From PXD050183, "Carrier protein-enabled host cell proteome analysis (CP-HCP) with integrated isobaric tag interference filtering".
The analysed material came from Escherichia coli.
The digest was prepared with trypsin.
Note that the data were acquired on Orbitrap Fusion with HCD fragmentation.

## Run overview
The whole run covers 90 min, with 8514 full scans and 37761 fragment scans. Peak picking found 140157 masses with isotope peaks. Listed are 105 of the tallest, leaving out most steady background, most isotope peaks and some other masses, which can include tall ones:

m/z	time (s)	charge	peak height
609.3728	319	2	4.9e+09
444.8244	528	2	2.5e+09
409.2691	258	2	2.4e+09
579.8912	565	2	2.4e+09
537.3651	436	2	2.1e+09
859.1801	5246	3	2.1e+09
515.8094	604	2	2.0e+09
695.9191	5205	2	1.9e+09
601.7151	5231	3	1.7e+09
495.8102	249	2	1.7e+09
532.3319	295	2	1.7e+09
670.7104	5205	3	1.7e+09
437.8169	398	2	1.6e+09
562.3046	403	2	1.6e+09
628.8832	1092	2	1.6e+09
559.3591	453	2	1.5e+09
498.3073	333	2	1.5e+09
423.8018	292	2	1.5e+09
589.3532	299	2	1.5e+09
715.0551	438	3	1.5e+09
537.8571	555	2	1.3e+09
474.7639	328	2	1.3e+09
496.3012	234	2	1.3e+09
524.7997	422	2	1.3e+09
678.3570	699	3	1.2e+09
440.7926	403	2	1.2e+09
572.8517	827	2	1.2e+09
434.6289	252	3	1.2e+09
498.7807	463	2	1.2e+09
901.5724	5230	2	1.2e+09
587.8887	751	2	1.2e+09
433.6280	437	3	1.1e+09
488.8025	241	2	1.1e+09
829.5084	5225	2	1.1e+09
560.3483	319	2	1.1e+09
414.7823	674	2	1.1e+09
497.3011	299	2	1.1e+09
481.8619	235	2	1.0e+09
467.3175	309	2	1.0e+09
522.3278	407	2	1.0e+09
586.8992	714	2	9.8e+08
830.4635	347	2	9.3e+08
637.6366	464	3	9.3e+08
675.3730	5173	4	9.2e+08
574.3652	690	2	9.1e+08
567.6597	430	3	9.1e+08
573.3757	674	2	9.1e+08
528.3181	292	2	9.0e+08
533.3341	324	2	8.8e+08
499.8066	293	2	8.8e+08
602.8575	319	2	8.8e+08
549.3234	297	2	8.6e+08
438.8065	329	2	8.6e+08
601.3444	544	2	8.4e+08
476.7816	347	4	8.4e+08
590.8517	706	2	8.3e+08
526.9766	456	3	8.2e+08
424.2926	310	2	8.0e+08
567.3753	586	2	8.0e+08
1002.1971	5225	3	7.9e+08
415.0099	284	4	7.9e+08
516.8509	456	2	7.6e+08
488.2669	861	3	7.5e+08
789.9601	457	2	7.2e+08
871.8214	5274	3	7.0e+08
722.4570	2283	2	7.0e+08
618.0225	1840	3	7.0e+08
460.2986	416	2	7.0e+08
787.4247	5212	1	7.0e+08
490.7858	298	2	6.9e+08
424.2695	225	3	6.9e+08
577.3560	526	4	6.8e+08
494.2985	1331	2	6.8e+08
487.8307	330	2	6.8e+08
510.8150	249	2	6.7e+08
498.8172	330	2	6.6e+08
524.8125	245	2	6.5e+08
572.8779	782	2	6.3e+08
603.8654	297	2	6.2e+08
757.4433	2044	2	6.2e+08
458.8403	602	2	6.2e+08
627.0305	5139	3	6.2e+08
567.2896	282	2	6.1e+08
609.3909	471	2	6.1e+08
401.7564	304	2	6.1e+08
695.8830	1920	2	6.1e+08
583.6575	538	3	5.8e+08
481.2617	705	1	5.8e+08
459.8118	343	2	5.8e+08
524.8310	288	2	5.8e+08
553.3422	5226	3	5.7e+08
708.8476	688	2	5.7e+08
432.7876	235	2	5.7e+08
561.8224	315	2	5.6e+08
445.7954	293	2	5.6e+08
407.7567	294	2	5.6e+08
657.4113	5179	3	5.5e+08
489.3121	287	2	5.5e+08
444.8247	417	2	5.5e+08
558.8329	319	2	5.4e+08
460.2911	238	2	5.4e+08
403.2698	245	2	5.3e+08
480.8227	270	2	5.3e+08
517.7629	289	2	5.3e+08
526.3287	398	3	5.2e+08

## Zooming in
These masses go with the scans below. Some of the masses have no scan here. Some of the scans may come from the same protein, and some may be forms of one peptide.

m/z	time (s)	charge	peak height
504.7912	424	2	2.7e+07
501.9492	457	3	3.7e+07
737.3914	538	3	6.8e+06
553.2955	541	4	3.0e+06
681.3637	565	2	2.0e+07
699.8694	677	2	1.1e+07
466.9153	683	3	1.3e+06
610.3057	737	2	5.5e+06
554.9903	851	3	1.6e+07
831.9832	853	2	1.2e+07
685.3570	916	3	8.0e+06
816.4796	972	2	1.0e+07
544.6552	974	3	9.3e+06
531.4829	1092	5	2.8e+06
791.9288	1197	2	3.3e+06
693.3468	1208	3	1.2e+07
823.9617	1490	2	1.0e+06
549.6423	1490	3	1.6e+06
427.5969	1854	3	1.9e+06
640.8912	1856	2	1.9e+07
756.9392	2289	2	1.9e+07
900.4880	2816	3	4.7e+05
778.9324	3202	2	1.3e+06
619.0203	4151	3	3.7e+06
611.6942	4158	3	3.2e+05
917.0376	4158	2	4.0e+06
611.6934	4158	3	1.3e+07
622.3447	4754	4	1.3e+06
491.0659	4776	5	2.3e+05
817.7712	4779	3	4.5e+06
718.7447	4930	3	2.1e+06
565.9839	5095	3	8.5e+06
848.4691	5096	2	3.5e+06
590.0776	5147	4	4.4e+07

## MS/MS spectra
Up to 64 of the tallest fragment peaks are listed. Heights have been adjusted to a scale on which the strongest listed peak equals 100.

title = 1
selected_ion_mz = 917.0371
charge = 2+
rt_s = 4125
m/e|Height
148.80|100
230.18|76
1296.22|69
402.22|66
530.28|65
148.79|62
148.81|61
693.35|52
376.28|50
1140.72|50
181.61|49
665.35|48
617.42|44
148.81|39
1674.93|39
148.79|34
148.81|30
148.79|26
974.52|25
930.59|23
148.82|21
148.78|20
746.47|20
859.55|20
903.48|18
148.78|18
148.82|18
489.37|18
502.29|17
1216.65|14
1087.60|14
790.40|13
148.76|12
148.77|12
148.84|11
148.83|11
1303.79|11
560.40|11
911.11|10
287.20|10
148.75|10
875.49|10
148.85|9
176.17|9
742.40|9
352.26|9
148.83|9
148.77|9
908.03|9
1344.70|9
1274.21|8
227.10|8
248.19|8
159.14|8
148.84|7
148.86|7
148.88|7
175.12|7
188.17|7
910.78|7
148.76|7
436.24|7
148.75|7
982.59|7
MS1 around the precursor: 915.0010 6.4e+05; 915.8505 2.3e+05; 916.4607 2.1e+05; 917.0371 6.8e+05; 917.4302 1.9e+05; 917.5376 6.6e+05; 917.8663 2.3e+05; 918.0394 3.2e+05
Proposed peptide: [+229.1629]-GDQYPIALEGALK[+229.1629]
P(correct): 0.99
Alternatives: none in contention
Fragment assignments:
  402.22 b2
  530.28 b3
  693.35 b4
  376.28 y1
  1140.72 y9
  665.35 a4
  617.42 y4
  974.52 b7
  930.59 y7
  746.47 y5
  859.55 y6
  903.48 b6
  489.37 y2
  502.29 a3
  1216.65 b9
  1087.60 b8
  790.40 b5
  1303.79 y10
  560.40 y3
  287.20 b1
  875.49 a6
  908.03 p-H2O 2+
  1344.70 b11

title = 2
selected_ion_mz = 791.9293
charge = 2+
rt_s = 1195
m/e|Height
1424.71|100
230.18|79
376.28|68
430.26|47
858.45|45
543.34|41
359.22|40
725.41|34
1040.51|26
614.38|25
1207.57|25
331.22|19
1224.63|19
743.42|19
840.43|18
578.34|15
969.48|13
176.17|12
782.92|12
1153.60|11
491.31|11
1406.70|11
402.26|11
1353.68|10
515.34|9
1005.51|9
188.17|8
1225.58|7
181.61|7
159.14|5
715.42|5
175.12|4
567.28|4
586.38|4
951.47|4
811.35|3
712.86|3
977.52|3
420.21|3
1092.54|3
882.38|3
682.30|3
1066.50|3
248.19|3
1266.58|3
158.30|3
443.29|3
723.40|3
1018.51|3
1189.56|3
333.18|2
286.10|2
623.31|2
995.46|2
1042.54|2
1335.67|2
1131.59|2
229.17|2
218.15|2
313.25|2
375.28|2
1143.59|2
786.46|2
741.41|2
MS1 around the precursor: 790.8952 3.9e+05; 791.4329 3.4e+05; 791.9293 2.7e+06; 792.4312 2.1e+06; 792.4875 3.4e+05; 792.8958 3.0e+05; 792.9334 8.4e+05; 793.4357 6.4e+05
Proposed peptide: [+229.1629]-EALAEDFSDK[+229.1629]
P(correct): 0.99
Alternatives: none in contention
Fragment assignments:
  376.28 y1
  430.26 b2
  858.45 b6
  543.34 b3
  359.22 b1
  725.41 y4
  1040.51 y7
  614.38 b4
  1207.57 b9
  331.22 a1
  1224.63 y9
  743.42 b5
  840.43 y5
  578.34 y3
  969.48 y6
  782.92 p-H2O 2+
  1153.60 y8
  491.31 y2
  402.26 a2
  515.34 a3
  1005.51 b7
  715.42 a5
  586.38 a4
  951.47 y6-H2O
  977.52 a7
  1092.54 b8
  1189.56 b9-H2O

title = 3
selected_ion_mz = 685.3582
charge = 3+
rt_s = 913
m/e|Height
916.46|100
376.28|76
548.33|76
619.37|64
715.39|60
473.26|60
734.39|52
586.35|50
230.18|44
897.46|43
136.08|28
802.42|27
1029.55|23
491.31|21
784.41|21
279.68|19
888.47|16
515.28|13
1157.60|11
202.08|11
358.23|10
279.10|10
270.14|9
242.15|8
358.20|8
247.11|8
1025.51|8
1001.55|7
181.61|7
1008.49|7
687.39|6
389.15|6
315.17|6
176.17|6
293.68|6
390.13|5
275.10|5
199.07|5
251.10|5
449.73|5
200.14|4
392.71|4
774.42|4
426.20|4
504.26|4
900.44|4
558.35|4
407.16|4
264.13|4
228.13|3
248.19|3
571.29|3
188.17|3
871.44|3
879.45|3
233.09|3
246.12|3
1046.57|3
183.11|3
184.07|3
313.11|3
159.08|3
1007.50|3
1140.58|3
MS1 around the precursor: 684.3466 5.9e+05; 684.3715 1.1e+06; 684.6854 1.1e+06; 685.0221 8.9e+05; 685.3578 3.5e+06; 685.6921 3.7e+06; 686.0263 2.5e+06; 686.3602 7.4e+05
Proposed peptide: [+229.1629]-QDIESNLQYDAGDK[+229.1629]
P(correct): 0.99
Alternatives: none in contention
Fragment assignments:
  916.46 b6
  376.28 y1
  548.33 y3
  619.37 y4
  715.39 b4
  473.26 b2
  734.39 y5
  586.35 b3
  897.46 y6
  136.08 imm Y
  802.42 b5
  1029.55 b7
  491.31 y2
  784.41 b5-H2O
  888.47 a6
  1157.60 b8
  202.08 internal SN
  358.23 b1
  279.10 internal YD
  242.15 internal LQ
  1025.51 y7
  1001.55 a7
  1008.49 y7-NH3
  687.39 a4
  315.17 internal SNL
  251.10 internal YD-CO
  200.14 internal NL-CO
  774.42 a5
  504.26 y7-H2O 2+
  558.35 a3
  407.16 internal QYD
  228.13 internal NL
  879.45 y6-H2O
  184.07 internal SN-H2O
  1007.50 y7-H2O
  1140.58 b8-NH3

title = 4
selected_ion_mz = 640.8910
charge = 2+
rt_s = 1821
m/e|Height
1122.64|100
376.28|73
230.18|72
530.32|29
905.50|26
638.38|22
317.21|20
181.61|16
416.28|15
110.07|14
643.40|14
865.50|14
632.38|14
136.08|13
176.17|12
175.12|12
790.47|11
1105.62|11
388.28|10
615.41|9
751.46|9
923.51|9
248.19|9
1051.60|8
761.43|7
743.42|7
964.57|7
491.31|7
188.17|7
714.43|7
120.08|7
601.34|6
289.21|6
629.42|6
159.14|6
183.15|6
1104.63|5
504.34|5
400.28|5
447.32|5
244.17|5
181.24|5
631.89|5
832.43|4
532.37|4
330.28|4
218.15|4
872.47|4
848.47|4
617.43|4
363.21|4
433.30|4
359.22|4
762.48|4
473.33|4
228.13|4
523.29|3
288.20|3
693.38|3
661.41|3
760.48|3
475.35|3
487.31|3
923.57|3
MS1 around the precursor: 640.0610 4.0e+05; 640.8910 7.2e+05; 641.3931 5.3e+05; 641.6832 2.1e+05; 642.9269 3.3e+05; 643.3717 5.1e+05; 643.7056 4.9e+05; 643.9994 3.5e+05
Proposed peptide: [+229.1629]-SVNIFDK[+229.1629]
P(correct): 0.99
Alternatives: none in contention
Fragment assignments:
  376.28 y1
  530.32 b3
  905.50 b6
  638.38 y3
  317.21 b1
  416.28 b2
  643.40 b4
  865.50 y5
  632.38 p-NH3 2+
  790.47 b5
  388.28 a2
  615.41 a4
  751.46 y4
  964.57 y6
  491.31 y2
  120.08 imm F
  289.21 a1
  631.89 p-H2O 2+
  848.47 y5-NH3
  762.48 a5

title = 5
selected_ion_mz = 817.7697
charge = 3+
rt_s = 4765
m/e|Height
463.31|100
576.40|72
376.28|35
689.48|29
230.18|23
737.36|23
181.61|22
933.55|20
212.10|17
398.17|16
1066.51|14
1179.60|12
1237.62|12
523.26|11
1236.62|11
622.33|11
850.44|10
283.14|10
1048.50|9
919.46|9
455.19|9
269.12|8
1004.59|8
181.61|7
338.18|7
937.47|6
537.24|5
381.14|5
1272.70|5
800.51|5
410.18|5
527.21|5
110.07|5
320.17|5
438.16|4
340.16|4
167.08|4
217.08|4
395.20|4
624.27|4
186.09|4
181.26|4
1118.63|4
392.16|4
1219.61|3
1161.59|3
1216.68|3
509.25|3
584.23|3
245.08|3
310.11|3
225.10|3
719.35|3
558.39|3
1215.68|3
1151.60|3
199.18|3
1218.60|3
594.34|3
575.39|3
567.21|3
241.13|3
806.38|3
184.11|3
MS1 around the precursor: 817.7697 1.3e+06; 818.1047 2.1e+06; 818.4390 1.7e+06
Proposed peptide: ISHGQVDLSELGPNADELLSK[+229.1629]
P(correct): 0.99
Alternatives: none in contention
Fragment assignments:
  576.40 y3
  689.48 y4
  737.36 b7
  933.55 y6
  212.10 internal PN
  398.17 internal PNAD
  1066.51 b10
  1179.60 b11
  1237.62 b12 M+1
  523.26 b5
  1236.62 b12
  622.33 b6
  850.44 b8
  283.14 internal PNA
  1048.50 b10-H2O
  919.46 b9-H2O
  269.12 internal GPN
  1004.59 y7
  338.18 b3
  937.47 b9
  1272.70 y10
  800.51 y5-H2O
  410.18 internal SHGQ
  527.21 internal PNADE
  110.07 imm H
  320.17 b3-H2O
  340.16 internal GPNA
  217.08 internal SE
  395.20 b4
  186.09 internal GQ
  1118.63 y8
  1219.61 b12-H2O M+1
  1161.59 b11-H2O
  1216.68 y9 M+1
  245.08 internal DE
  225.10 internal SH
  719.35 b7-H2O
  558.39 y3-H2O
  1215.68 y9
  1151.60 a11
  1218.60 b12-H2O
  594.34 a6
  184.11 internal PN-CO

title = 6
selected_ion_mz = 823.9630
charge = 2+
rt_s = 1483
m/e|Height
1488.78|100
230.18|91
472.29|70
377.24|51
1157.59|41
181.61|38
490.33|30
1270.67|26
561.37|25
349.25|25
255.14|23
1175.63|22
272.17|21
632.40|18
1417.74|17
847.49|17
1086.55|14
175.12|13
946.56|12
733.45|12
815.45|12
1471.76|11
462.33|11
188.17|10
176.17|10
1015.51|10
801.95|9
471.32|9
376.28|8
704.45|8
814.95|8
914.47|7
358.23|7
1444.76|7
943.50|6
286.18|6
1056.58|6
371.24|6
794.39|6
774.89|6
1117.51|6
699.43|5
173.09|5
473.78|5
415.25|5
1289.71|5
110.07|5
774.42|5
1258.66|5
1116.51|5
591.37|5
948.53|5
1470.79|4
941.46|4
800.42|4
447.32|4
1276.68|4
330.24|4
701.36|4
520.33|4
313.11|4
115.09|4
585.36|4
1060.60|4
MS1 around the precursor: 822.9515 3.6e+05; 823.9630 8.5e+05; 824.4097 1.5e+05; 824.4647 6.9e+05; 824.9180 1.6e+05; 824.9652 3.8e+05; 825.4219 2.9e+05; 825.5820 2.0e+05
Proposed peptide: [+229.1629]-FIAATNVNDTVPR
P(correct): 0.99
Alternatives: none in contention
Fragment assignments:
  472.29 y4
  377.24 b1
  1157.59 y11
  490.33 b2
  1270.67 y12
  561.37 b3
  349.25 a1
  255.14 y2-NH3
  1175.63 b9
  272.17 y2
  632.40 b4
  847.49 b6
  1086.55 y10
  175.12 y1
  946.56 b7
  733.45 b5
  815.45 p-NH3 2+
  462.33 a2
  1015.51 y9
  814.95 p-H2O 2+
  914.47 y8
  371.24 y3
  173.09 internal AT
  1258.66 b10-H2O
  800.42 y7
  1276.68 b10
  701.36 y6
  1060.60 b8

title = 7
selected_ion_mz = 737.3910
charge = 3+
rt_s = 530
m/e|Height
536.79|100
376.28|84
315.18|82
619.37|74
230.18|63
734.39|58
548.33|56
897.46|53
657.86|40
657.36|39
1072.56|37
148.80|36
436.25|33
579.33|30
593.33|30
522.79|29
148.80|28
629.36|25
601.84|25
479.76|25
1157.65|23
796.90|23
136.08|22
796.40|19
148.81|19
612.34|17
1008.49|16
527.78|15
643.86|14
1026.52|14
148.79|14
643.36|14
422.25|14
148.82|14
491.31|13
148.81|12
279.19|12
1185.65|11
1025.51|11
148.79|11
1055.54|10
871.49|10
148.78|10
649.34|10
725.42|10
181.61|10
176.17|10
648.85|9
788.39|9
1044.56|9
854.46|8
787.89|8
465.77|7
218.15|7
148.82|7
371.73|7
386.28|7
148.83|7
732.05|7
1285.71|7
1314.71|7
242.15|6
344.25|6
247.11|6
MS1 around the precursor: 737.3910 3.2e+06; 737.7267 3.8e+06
Against scan 3, this peptide measures about 156.10 Da heavier. The peaks in common include scan 3's y1, y2, y3, y4, y5, y6 and y7. Moved by the same mass: scan 3's b2 to 629.36 (b3 here), b4 to 871.49 (b5 here), b6 to 1072.56 (b7 here), b7 to 1185.65 (b8 here).
Proposed peptide: [+229.1629]-RQDIESNLQYDAGDK[+229.1629]
P(correct): 0.99
Alternatives: none in contention
Fragment assignments:
  536.79 b7 2+
  376.28 y1
  315.18 b3 2+
  619.37 y4
  734.39 y5
  548.33 y3
  897.46 y6
  657.86 b9 2+ M+1
  657.36 b9 2+
  1072.56 b7
  436.25 b5 2+
  593.33 b8 2+
  629.36 b3
  479.76 b6 2+
  1157.65 a8
  796.90 b11 2+ M+1
  136.08 imm Y
  796.40 b11 2+
  612.34 b3-NH3
  1008.49 y7-NH3
  527.78 b7-H2O 2+
  1026.52 y7 M+1
  491.31 y2
  1185.65 b8
  1025.51 y7
  1055.54 b7-NH3
  871.49 b5
  649.34 b9-NH3 2+ M+1
  725.42 b4-NH3
  648.85 b9-NH3 2+
  788.39 b11-NH3 2+ M+1
  1044.56 a7
  854.46 b5-NH3
  787.89 b11-NH3 2+
  371.73 b4 2+
  386.28 b1
  242.15 internal LQ

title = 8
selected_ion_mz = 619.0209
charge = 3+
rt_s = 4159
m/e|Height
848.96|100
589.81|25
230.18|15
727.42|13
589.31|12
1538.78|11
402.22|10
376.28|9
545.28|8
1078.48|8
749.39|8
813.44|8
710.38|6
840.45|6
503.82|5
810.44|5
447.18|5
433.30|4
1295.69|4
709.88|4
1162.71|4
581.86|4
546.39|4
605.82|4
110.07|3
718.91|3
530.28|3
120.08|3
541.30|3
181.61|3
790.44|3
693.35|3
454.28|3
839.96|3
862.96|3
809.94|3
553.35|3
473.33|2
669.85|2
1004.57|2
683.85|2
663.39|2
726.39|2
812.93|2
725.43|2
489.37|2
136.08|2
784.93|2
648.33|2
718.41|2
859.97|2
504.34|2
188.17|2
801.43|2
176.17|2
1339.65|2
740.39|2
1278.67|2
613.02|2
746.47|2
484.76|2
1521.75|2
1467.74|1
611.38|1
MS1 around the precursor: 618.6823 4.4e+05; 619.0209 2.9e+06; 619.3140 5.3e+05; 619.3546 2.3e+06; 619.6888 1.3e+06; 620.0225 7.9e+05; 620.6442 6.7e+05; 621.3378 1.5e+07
Against scan 1, the neutral mass is about 21.98 Da heavier. The peaks in common include that scan's b2, b3, b4, y1 and y2. Shifted by that mass: that scan's y9 to 1162.71.
Proposed peptide: [+229.1629]-GDQYPIALEGALK[+229.1629] with a sodium ion in place of a proton (+21.982 Da) (unlocalised)
P(correct): 0.90
Alternatives: none in contention
Fragment assignments:
  727.42 y11 2+
  402.22 b2
  376.28 y1
  1162.71 y9
  581.86 y9 2+
  718.91 y11-NH3 2+
  530.28 b3
  693.35 b4
  663.39 y10 2+
  489.37 y2
  136.08 imm Y
  784.93 y12 2+
  718.41 y11-H2O 2+
  613.02 p-H2O 3+

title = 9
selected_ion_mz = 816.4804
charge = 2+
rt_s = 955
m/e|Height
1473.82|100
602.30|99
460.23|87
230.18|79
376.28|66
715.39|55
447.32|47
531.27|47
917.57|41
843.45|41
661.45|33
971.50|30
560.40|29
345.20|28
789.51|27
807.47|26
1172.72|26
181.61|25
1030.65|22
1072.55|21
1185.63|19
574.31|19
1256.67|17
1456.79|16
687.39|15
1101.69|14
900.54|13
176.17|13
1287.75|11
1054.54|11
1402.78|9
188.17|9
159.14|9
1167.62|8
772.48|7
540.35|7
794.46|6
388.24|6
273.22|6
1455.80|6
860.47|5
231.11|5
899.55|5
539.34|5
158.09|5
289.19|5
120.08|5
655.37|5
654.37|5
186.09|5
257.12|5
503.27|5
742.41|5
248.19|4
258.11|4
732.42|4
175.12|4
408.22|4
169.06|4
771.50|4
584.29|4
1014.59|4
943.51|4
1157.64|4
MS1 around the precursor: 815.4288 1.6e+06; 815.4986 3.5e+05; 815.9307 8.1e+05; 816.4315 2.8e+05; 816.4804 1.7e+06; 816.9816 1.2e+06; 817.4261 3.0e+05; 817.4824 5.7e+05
Proposed peptide: [+229.1629]-DDAAIQQTLAK[+229.1629]
P(correct): 0.99
Alternatives: none in contention
Fragment assignments:
  602.30 b4
  460.23 b2
  376.28 y1
  715.39 b5
  447.32 y2
  531.27 b3
  917.57 y6
  843.45 b6
  661.45 y4
  971.50 b7
  560.40 y3
  345.20 b1
  789.51 y5
  807.47 p-H2O 2+
  1172.72 y9
  1030.65 y7
  1072.55 b8
  1185.63 b9
  574.31 a4
  1256.67 b10
  687.39 a5
  1101.69 y8
  900.54 y6-NH3
  1287.75 y10
  1054.54 b8-H2O
  1167.62 b9-H2O
  772.48 y5-NH3
  899.55 y6-H2O
  257.12 internal QQ
  503.27 a3
  258.11 internal DAA
  771.50 y5-H2O
  584.29 b4-H2O
  943.51 a7
  1157.64 a9

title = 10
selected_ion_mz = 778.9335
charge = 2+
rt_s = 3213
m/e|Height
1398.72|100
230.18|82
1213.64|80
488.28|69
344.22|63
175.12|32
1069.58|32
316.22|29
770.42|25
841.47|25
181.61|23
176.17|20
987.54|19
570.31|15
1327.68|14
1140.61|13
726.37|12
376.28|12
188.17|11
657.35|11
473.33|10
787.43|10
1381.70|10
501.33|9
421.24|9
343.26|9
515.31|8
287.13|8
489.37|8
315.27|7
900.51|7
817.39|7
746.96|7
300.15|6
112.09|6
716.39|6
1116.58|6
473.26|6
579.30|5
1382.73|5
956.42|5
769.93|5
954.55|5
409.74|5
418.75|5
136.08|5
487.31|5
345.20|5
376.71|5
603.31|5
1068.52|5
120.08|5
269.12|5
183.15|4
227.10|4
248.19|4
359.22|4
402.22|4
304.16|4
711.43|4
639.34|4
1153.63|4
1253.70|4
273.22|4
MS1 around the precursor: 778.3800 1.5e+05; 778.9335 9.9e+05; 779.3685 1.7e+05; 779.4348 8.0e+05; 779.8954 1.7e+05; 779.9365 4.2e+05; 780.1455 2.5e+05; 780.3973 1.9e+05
Proposed peptide: [+229.1629]-NPESLALDAIER
P(correct): 0.99
Alternatives: none in contention
Fragment assignments:
  1213.64 y11
  488.28 y4
  175.12 y1
  1069.58 b8
  770.42 b5
  841.47 b6
  987.54 y9
  570.31 b3
  1140.61 b9
  657.35 b4
  787.43 y7
  287.13 y2-NH3
  900.51 y8
  300.15 internal ALD
  112.09 imm R-NH3
  716.39 y6
  1116.58 y10
  1382.73 b11
  769.93 p-H2O 2+
  954.55 b7
  603.31 y5
  227.10 internal PE
  304.16 y2
  639.34 b4-H2O
  1253.70 b10

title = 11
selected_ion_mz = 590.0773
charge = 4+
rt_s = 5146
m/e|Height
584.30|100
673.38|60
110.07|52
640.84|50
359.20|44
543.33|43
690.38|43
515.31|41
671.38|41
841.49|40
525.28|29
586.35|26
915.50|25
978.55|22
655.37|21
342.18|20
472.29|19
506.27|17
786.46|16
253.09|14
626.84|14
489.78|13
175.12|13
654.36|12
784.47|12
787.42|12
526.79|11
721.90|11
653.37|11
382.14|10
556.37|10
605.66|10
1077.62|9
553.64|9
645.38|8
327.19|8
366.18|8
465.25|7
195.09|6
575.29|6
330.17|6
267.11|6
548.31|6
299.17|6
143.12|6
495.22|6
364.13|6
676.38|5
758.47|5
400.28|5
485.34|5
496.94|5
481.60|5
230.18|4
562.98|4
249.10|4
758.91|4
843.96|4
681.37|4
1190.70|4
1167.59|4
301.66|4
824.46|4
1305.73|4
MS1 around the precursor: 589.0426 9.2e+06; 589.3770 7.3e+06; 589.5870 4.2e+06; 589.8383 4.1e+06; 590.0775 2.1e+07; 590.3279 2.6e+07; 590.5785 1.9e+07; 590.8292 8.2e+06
Proposed peptide: [+229.1629]-GLDASIEHDIVHGLQALPSR
P(correct): 0.99
Alternatives: none in contention
Fragment assignments:
  584.30 b9 2+
  673.38 b5
  110.07 imm H
  640.84 b10 2+
  359.20 y3
  543.33 y5
  690.38 b11 2+
  515.31 b3
  671.38 y6
  841.49 y8
  525.28 b13 3+
  586.35 b4
  915.50 b7
  978.55 y9
  655.37 b5-H2O
  342.18 y3-NH3
  472.29 y4
  506.27 b12 3+
  786.46 b6
  253.09 internal HD
  489.78 y9 2+
  175.12 y1
  654.36 y6-NH3
  784.47 y7
  787.42 b13 2+
  526.79 b8 2+
  721.90 y13 2+
  653.37 y12 2+
  382.14 internal EHD
  605.66 b15 3+
  1077.62 y10
  645.38 a5
  327.19 y6-H2O 2+
  366.18 internal HDI
  465.25 internal HDIV
  195.09 internal HG
  575.29 b9-H2O 2+
  330.17 internal SIE
  267.11 internal EH
  299.17 internal GLQ
  495.22 internal IEHD
  364.13 internal EHD-H2O
  758.47 a6
  400.28 b2
  481.60 y13 3+
  562.98 b14 3+
  249.10 internal EH-H2O
  758.91 b12 2+
  843.96 b14 2+
  681.37 b11-H2O 2+
  1190.70 y11
  1167.59 b9
  824.46 y8-NH3
  1305.73 y12

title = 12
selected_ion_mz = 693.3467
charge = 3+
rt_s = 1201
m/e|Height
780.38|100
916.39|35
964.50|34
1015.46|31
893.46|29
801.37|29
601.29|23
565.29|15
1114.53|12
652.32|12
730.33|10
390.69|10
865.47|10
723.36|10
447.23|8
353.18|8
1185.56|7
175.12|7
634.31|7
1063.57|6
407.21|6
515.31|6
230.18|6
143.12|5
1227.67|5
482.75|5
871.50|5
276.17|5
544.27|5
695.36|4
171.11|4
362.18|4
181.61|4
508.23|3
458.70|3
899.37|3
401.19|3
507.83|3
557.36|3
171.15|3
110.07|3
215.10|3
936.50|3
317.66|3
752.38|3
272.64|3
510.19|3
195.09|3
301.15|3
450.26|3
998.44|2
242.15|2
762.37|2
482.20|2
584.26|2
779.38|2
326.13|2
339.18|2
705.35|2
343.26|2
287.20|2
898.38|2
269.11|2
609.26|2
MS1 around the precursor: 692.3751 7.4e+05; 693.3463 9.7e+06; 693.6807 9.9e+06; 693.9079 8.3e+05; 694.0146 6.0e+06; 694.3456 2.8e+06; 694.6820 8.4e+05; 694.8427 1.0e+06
Proposed peptide: [+229.1629]-GYDSAGLAVVDAEGHMTR
P(correct): 0.99
Alternatives: none in contention
Fragment assignments:
  780.38 b6
  916.39 y8
  964.50 b8
  1015.46 y9
  893.46 b7
  801.37 y7
  601.29 y5
  1114.53 y10
  652.32 b4
  730.33 y6
  865.47 a7
  723.36 b5
  1185.56 y11
  175.12 y1
  634.31 b4-H2O
  1063.57 b9
  407.21 y3
  143.12 internal GL-CO
  276.17 y2
  544.27 y4
  171.11 internal GL
  508.23 y9 2+
  458.70 y8 2+
  899.37 y8-NH3
  401.19 y7 2+
  110.07 imm H
  215.10 internal VD
  936.50 a8
  272.64 y4 2+
  195.09 internal GH
  301.15 y5 2+
  998.44 y9-NH3
  242.15 internal AGL
  762.37 b6-H2O
  584.26 y5-NH3
  326.13 internal GHM
  705.35 b5-H2O
  898.38 y8-H2O
  269.11 internal HM

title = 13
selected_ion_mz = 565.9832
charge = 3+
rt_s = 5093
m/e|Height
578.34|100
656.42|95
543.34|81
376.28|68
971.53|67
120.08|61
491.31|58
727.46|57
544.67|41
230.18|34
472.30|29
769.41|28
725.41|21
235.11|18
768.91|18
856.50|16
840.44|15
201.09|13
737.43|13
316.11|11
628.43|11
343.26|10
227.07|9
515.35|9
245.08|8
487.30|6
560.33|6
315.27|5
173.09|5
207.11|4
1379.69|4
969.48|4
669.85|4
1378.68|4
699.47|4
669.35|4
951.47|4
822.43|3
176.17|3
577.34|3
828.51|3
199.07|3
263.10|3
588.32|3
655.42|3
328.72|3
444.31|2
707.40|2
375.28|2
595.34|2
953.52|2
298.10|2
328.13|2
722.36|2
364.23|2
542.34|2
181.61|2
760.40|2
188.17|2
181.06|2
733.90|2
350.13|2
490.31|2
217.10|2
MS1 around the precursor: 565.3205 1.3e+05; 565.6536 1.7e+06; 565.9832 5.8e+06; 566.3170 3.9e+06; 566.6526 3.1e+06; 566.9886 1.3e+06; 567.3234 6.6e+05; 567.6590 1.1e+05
Against scan 2, this peptide measures about 113.08 Da heavier. The peaks in common include scan 2's y1, y2, y3, y4, y5 and y6. Shifted by that mass: scan 2's b1 to 472.30 (b2 here), b2 to 543.34 (b3 here), b3 to 656.42 (b4 here), b4 to 727.46 (b5 here), b5 to 856.50 (b6 here).
Proposed peptide: [+229.1629]-IEALAEDFSDK[+229.1629]
P(correct): 0.99
Alternatives: none in contention
Fragment assignments:
  578.34 y3
  656.42 b4
  543.34 b3
  376.28 y1
  971.53 b7
  120.08 imm F
  491.31 y2
  727.46 b5
  472.30 b2
  725.41 y4
  235.11 internal FS
  856.50 b6
  840.44 y5
  201.09 internal EA
  628.43 a4
  343.26 b1
  227.07 internal ED-H2O
  515.35 a3
  245.08 internal ED
  560.33 y3-H2O
  315.27 a1
  173.09 internal EA-CO
  207.11 internal FS-CO
  969.48 y6
  699.47 a5
  951.47 y6-H2O
  822.43 y5-H2O
  828.51 a6
  263.10 internal DF
  444.31 a2
  707.40 y4-H2O
  953.52 b7-H2O
  217.10 internal FS-H2O

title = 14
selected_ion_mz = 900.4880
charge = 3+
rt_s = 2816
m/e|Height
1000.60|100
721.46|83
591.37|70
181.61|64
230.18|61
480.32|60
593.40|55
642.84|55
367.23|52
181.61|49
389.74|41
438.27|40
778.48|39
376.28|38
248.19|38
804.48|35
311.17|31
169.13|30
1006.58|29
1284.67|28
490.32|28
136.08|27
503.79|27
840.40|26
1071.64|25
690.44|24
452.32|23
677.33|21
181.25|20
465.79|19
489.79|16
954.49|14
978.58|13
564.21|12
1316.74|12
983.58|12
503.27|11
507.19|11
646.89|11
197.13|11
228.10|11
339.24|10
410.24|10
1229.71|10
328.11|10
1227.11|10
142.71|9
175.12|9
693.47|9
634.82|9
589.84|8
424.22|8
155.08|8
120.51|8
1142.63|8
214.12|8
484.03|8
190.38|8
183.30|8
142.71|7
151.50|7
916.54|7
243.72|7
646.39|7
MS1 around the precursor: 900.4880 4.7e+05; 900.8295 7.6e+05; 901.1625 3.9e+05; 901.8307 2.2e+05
Proposed peptide: [+229.1629]-HIIQGPMYDVSGTAPVNVTNK[+229.1629]
P(correct): 0.90
Alternatives: none in contention
Fragment assignments:
  1000.60 y7
  721.46 b4
  591.37 y3
  480.32 b2
  593.40 b3
  642.84 b9 2+
  367.23 b1
  389.74 b5 2+
  438.27 b6 2+
  778.48 b5
  376.28 y1
  804.48 y5
  311.17 internal PVN
  169.13 internal PV-CO
  1006.58 b7
  1284.67 b9
  490.32 y2
  136.08 imm Y
  503.79 b7 2+
  1071.64 y8
  690.44 y4
  452.32 a2
  978.58 a7
  1316.74 y11
  983.58 y7-NH3
  507.19 internal PMYD
  197.13 internal PV
  339.24 a1
  1229.71 y10
  693.47 a4
  155.08 internal GP
  214.12 internal VN

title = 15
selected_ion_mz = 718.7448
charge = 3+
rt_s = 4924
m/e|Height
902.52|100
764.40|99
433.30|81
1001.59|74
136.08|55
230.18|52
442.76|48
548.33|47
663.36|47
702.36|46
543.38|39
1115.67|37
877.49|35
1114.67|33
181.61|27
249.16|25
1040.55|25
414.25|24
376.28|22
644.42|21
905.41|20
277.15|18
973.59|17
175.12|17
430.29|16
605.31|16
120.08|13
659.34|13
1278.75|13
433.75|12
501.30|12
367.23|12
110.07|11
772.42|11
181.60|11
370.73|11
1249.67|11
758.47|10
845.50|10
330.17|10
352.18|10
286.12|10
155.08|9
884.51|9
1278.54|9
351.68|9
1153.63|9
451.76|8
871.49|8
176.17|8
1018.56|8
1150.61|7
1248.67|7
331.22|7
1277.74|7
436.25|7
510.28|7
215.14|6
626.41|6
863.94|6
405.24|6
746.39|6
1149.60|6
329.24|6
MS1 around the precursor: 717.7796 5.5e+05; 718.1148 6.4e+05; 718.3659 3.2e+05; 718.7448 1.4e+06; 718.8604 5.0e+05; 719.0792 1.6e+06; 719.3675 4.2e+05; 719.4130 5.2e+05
Proposed peptide: [+229.1629]-TVLTNSGVLYITDDGK[+229.1629]
P(correct): 0.99
Alternatives: none in contention
Fragment assignments:
  902.52 b7
  764.40 y5
  433.30 y2
  1001.59 b8
  136.08 imm Y
  548.33 y3
  663.36 y4
  543.38 b3
  1115.67 b9 M+1
  877.49 y6
  1114.67 b9
  249.16 internal LY-CO
  1040.55 y7
  376.28 y1
  644.42 b4
  277.15 internal LY
  973.59 a8
  430.29 b2
  758.47 b5
  845.50 b6
  884.51 b7-H2O
  1153.63 y8
  331.22 b1
  1277.74 b10
  215.14 internal LT
  626.41 b4-H2O
  746.39 y5-H2O
Apparently also in the isolation window: [+229.1629]-HYEIVFMVHPDQSEQVPGMIER (4+, m/z 718.36): y1 175.12, b3 659.34, b4 772.42, b5 871.49, b6 1018.56, b7 1149.60, b8 1248.67

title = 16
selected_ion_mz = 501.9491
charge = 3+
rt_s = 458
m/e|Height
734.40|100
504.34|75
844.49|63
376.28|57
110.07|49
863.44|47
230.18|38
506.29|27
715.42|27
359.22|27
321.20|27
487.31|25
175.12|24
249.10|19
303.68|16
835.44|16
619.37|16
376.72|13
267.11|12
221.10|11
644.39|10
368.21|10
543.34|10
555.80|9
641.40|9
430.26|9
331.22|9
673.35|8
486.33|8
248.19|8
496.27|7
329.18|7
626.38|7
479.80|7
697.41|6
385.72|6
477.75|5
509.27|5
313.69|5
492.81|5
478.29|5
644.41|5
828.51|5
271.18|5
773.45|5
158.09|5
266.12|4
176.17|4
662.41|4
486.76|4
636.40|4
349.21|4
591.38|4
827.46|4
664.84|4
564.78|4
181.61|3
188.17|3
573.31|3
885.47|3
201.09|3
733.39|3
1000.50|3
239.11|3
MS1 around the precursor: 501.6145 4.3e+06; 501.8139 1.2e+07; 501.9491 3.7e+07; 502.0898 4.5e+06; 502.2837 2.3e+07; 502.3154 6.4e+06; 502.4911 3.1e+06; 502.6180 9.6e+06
Proposed peptide: [+229.1629]-EFLDEHQK[+229.1629]
P(correct): 0.99
Alternatives: none in contention
Fragment assignments:
  734.40 b4
  504.34 y2
  376.28 y1
  110.07 imm H
  863.44 b5
  506.29 b2
  359.22 b1
  321.20 y3 2+
  487.31 y2-NH3
  249.10 internal EH-H2O
  835.44 a5
  619.37 b3
  376.72 y4-H2O 2+
  267.11 internal EH
  641.40 y3
  331.22 a1
  486.33 y2-H2O
  496.27 p-NH3 3+
  385.72 y4 2+
  478.29 a2
  266.12 internal HQ
  591.38 a3
  564.78 b7 2+
  573.31 y7 2+
  885.47 y5
  1000.50 b6
  239.11 internal EH-CO

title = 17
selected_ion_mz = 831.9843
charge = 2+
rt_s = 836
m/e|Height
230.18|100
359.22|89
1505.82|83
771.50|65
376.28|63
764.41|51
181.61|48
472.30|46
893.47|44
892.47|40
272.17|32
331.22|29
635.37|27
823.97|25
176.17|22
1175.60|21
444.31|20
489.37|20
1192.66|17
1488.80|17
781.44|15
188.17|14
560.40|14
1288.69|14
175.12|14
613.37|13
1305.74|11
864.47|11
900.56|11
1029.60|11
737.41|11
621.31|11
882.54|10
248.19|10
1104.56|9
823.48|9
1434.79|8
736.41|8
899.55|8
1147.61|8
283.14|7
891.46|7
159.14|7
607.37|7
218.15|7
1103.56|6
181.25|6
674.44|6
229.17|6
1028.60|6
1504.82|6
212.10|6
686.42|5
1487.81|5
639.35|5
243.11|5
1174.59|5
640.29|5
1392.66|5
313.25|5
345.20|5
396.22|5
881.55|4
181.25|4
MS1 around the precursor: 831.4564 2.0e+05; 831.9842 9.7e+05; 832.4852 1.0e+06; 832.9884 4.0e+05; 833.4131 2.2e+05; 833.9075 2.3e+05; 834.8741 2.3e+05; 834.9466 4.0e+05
Proposed peptide: [+229.1629]-EIYEQPNAIK[+229.1629]
P(correct): 0.99
Alternatives: none in contention
Fragment assignments:
  359.22 b1
  771.50 y5
  376.28 y1
  764.41 b4
  472.30 b2
  893.47 b5 M+1
  892.47 b5
  331.22 a1
  635.37 b3
  444.31 a2
  489.37 y2
  560.40 y3
  864.47 a5
  882.54 y6-NH3
  823.48 p-NH3 2+
  736.41 a4
  899.55 y6
  283.14 internal PNA
  607.37 a3
  1103.56 b7
  674.44 y4
  1028.60 y7
  1174.59 b8

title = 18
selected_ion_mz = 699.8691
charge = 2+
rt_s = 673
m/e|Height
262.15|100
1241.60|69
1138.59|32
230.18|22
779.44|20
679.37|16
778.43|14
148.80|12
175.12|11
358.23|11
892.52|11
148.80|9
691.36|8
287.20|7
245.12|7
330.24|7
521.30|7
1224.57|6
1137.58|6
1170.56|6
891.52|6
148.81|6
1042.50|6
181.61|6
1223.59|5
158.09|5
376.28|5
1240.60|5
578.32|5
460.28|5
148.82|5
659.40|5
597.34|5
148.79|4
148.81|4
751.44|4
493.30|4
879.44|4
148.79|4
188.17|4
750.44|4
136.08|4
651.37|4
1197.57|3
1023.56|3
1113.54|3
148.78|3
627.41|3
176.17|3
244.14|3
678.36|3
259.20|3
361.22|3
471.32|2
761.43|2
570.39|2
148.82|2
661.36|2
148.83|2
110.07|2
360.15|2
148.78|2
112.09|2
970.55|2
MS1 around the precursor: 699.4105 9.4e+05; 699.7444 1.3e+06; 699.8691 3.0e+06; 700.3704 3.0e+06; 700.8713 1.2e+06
Proposed peptide: [+229.1629]-GAYGTVIMDSR
P(correct): 0.99
Alternatives: none in contention
Fragment assignments:
  262.15 y2
  679.37 b5
  778.43 b6
  175.12 y1
  358.23 b2
  691.36 p-NH3 2+
  287.20 b1
  245.12 y2-NH3
  330.24 a2
  521.30 b3
  1137.58 b9
  891.52 b7
  158.09 y1-NH3
  578.32 b4
  493.30 a3
  750.44 a6
  136.08 imm Y
  651.37 a5
  244.14 y2-H2O
  259.20 a1
  661.36 b5-H2O
  360.15 y3-NH3
  112.09 imm R-NH3

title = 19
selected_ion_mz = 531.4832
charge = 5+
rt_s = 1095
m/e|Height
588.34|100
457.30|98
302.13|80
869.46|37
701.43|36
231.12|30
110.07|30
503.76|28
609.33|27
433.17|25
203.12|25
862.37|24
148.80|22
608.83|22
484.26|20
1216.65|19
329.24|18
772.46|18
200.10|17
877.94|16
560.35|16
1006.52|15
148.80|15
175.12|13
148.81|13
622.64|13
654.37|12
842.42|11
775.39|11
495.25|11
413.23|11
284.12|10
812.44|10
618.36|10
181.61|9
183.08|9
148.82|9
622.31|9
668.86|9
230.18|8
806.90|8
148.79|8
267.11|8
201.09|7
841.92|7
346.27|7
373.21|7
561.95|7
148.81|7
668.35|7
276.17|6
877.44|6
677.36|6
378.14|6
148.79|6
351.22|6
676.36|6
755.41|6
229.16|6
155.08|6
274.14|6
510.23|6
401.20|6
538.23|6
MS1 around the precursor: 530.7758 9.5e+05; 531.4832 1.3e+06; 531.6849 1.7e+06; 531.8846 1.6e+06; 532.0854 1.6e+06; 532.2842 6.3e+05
Proposed peptide: [+229.1629]-VQMLAQAAEEHPLHGGTGIAHTR
P(correct): 0.99
Alternatives: none in contention
Fragment assignments:
  869.46 y9
  701.43 b4
  110.07 imm H
  503.76 y10 2+
  609.33 y12 2+ M+1
  608.83 y12 2+
  484.26 y4
  1216.65 y12
  772.46 b5
  200.10 internal AQ
  1006.52 y10
  175.12 y1
  654.37 y6
  842.42 y16 2+ M+1
  495.25 y10-NH3 2+
  413.23 y3
  812.44 y8
  183.08 internal AE-H2O
  668.86 y13-H2O 2+ M+1
  267.11 internal EH
  201.09 internal AE
  841.92 y16 2+
  668.35 y13-H2O 2+
  276.17 y2
  877.44 y17 2+
  677.36 y13 2+
  755.41 y7

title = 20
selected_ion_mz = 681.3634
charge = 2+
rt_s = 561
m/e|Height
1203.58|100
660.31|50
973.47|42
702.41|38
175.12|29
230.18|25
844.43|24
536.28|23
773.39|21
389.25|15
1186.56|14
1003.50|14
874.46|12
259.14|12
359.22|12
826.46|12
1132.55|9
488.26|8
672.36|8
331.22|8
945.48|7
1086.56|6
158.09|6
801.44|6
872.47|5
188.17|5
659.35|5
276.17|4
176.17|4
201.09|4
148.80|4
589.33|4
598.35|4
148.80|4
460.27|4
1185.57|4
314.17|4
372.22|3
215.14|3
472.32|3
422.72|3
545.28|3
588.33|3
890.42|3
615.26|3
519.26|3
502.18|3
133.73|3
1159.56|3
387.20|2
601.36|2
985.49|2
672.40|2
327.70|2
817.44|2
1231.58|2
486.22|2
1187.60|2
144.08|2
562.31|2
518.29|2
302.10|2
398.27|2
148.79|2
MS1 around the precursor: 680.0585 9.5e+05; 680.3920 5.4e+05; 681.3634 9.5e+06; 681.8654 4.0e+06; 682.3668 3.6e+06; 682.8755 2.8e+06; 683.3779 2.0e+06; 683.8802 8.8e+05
Proposed peptide: [+229.1629]-EEGDIAEITR
P(correct): 0.99
Alternatives: none in contention
Fragment assignments:
  660.31 b4
  973.47 b7
  702.41 y6
  175.12 y1
  844.43 b6
  773.39 b5
  389.25 y3
  1003.50 y9
  874.46 y8
  259.14 y2-NH3
  359.22 b1
  488.26 b2
  672.36 p-H2O 2+
  331.22 a1
  945.48 a7
  1086.56 b8
  158.09 y1-NH3
  276.17 y2
  201.09 internal AE
  589.33 y5
  460.27 a2
  314.17 internal IAE
  372.22 y3-NH3
  215.14 internal IT
  545.28 b3
  985.49 y9-H2O
  817.44 y7
  1187.60 b9
  518.29 y4
  302.10 internal EGD

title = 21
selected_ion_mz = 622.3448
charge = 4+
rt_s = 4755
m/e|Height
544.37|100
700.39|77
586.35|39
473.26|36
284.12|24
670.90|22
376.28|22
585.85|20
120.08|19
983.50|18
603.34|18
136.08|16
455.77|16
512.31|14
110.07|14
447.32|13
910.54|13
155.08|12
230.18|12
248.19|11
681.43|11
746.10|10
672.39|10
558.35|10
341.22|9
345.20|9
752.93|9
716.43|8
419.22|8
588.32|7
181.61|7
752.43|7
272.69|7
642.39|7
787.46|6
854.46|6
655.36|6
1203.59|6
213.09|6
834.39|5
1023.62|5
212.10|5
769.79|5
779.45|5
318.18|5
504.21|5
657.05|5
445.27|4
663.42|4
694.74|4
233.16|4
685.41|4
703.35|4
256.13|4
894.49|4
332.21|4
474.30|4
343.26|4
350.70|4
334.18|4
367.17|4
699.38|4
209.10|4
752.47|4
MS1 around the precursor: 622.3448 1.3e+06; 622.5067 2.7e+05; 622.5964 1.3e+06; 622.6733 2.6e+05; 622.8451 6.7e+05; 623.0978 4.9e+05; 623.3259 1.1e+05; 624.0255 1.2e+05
Proposed peptide: [+229.1629]-DQLNPGEYGLFLGTAHPAK[+229.1629]
P(correct): 0.99
Alternatives: none in contention
Fragment assignments:
  544.37 y3
  700.39 b4
  586.35 b3
  473.26 b2
  284.12 internal PGE
  670.90 y11 2+
  376.28 y1
  585.85 y9 2+
  120.08 imm F
  983.50 b7
  136.08 imm Y
  455.77 y7 2+
  512.31 y8 2+
  110.07 imm H
  447.32 y2
  910.54 y7
  155.08 internal PG
  681.43 y4
  672.39 a4
  558.35 a3
  341.22 y4 2+
  345.20 b1
  752.93 y12 2+ M+1
  752.43 y12 2+
  272.69 y3 2+
  642.39 y10 2+
  854.46 b6
  1203.59 b9
  1023.62 y8
  212.10 internal NP
  318.18 internal GLF
  445.27 a2
  663.42 y4-H2O
  334.18 internal YGL
  367.17 internal GTAH
  209.10 internal AH
  752.47 y5

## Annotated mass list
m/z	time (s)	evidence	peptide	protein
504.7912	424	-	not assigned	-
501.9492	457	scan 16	[+229.1629]-EFLDEHQK[+229.1629]	dsbC
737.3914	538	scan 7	[+229.1629]-RQDIESNLQYDAGDK[+229.1629]	glmS
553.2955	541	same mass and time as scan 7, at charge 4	[+229.1629]-RQDIESNLQYDAGDK[+229.1629]	glmS
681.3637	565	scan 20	[+229.1629]-EEGDIAEITR	glmS
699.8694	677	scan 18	[+229.1629]-GAYGTVIMDSR	glmS
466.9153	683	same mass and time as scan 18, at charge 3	[+229.1629]-GAYGTVIMDSR	glmS
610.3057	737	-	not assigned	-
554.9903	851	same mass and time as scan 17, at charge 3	[+229.1629]-EIYEQPNAIK[+229.1629]	glmS
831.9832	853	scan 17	[+229.1629]-EIYEQPNAIK[+229.1629]	glmS
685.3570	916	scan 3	[+229.1629]-QDIESNLQYDAGDK[+229.1629]	glmS
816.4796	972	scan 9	[+229.1629]-DDAAIQQTLAK[+229.1629]	dsbC
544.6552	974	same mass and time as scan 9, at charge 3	[+229.1629]-DDAAIQQTLAK[+229.1629]	dsbC
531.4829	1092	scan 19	[+229.1629]-VQMLAQAAEEHPLHGGTGIAHTR	glmS
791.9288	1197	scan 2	[+229.1629]-EALAEDFSDK[+229.1629]	glmS
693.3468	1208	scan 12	[+229.1629]-GYDSAGLAVVDAEGHMTR	glmS
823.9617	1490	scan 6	[+229.1629]-FIAATNVNDTVPR	thrC
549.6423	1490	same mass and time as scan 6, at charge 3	[+229.1629]-FIAATNVNDTVPR	thrC
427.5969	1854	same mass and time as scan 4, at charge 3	[+229.1629]-SVNIFDK[+229.1629]	glmS
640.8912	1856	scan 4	[+229.1629]-SVNIFDK[+229.1629]	glmS
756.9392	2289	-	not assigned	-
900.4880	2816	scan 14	[+229.1629]-HIIQGPMYDVSGTAPVNVTNK[+229.1629]	dsbC
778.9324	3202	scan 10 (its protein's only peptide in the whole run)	[+229.1629]-NPESLALDAIER	pxpB (rests on one peptide)
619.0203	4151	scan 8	[+229.1629]-GDQYPIALEGALK[+229.1629] plus a sodium ion in place of a proton (+21.982 Da), site not determined	glmS
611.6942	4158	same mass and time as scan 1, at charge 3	[+229.1629]-GDQYPIALEGALK[+229.1629]	glmS
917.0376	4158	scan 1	[+229.1629]-GDQYPIALEGALK[+229.1629]	glmS
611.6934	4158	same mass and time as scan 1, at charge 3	[+229.1629]-GDQYPIALEGALK[+229.1629]	glmS
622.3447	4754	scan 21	[+229.1629]-DQLNPGEYGLFLGTAHPAK[+229.1629]	thrC
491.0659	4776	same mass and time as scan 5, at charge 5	ISHGQVDLSELGPNADELLSK[+229.1629]	glmS
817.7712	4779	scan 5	ISHGQVDLSELGPNADELLSK[+229.1629]	glmS
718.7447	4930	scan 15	[+229.1629]-TVLTNSGVLYITDDGK[+229.1629]	dsbC
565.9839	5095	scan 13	[+229.1629]-IEALAEDFSDK[+229.1629]	glmS
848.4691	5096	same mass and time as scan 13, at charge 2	[+229.1629]-IEALAEDFSDK[+229.1629]	glmS
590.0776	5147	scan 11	[+229.1629]-GLDASIEHDIVHGLQALPSR	glmS

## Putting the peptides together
- Scans 1, 2, 3, 4, 5, 7, 8, 11, 12, 13, 17, 18, 19 and 20: 13 peptides of Glutamine--fructose-6-phosphate aminotransferase [isomerizing] (glmS, Q8XEG2). These scans cover residues 28-45, 52-74, 155-165, 208-217, 219-225, 232-246, 256-265, 272-292, 425-444, 455-465 and 474-486 of its 609 residues.
- Scans 6 and 21: 2 peptides of Threonine synthase (thrC, P00934). These scans cover residues 269-281 and 363-381 of its 428 residues.
- Scans 9, 14, 15 and 16: 4 peptides of Thiol:disulfide interchange protein DsbC (dsbC, P0AEG7). These scans cover residues 21-31, 49-85 and 224-231 of its 236 residues.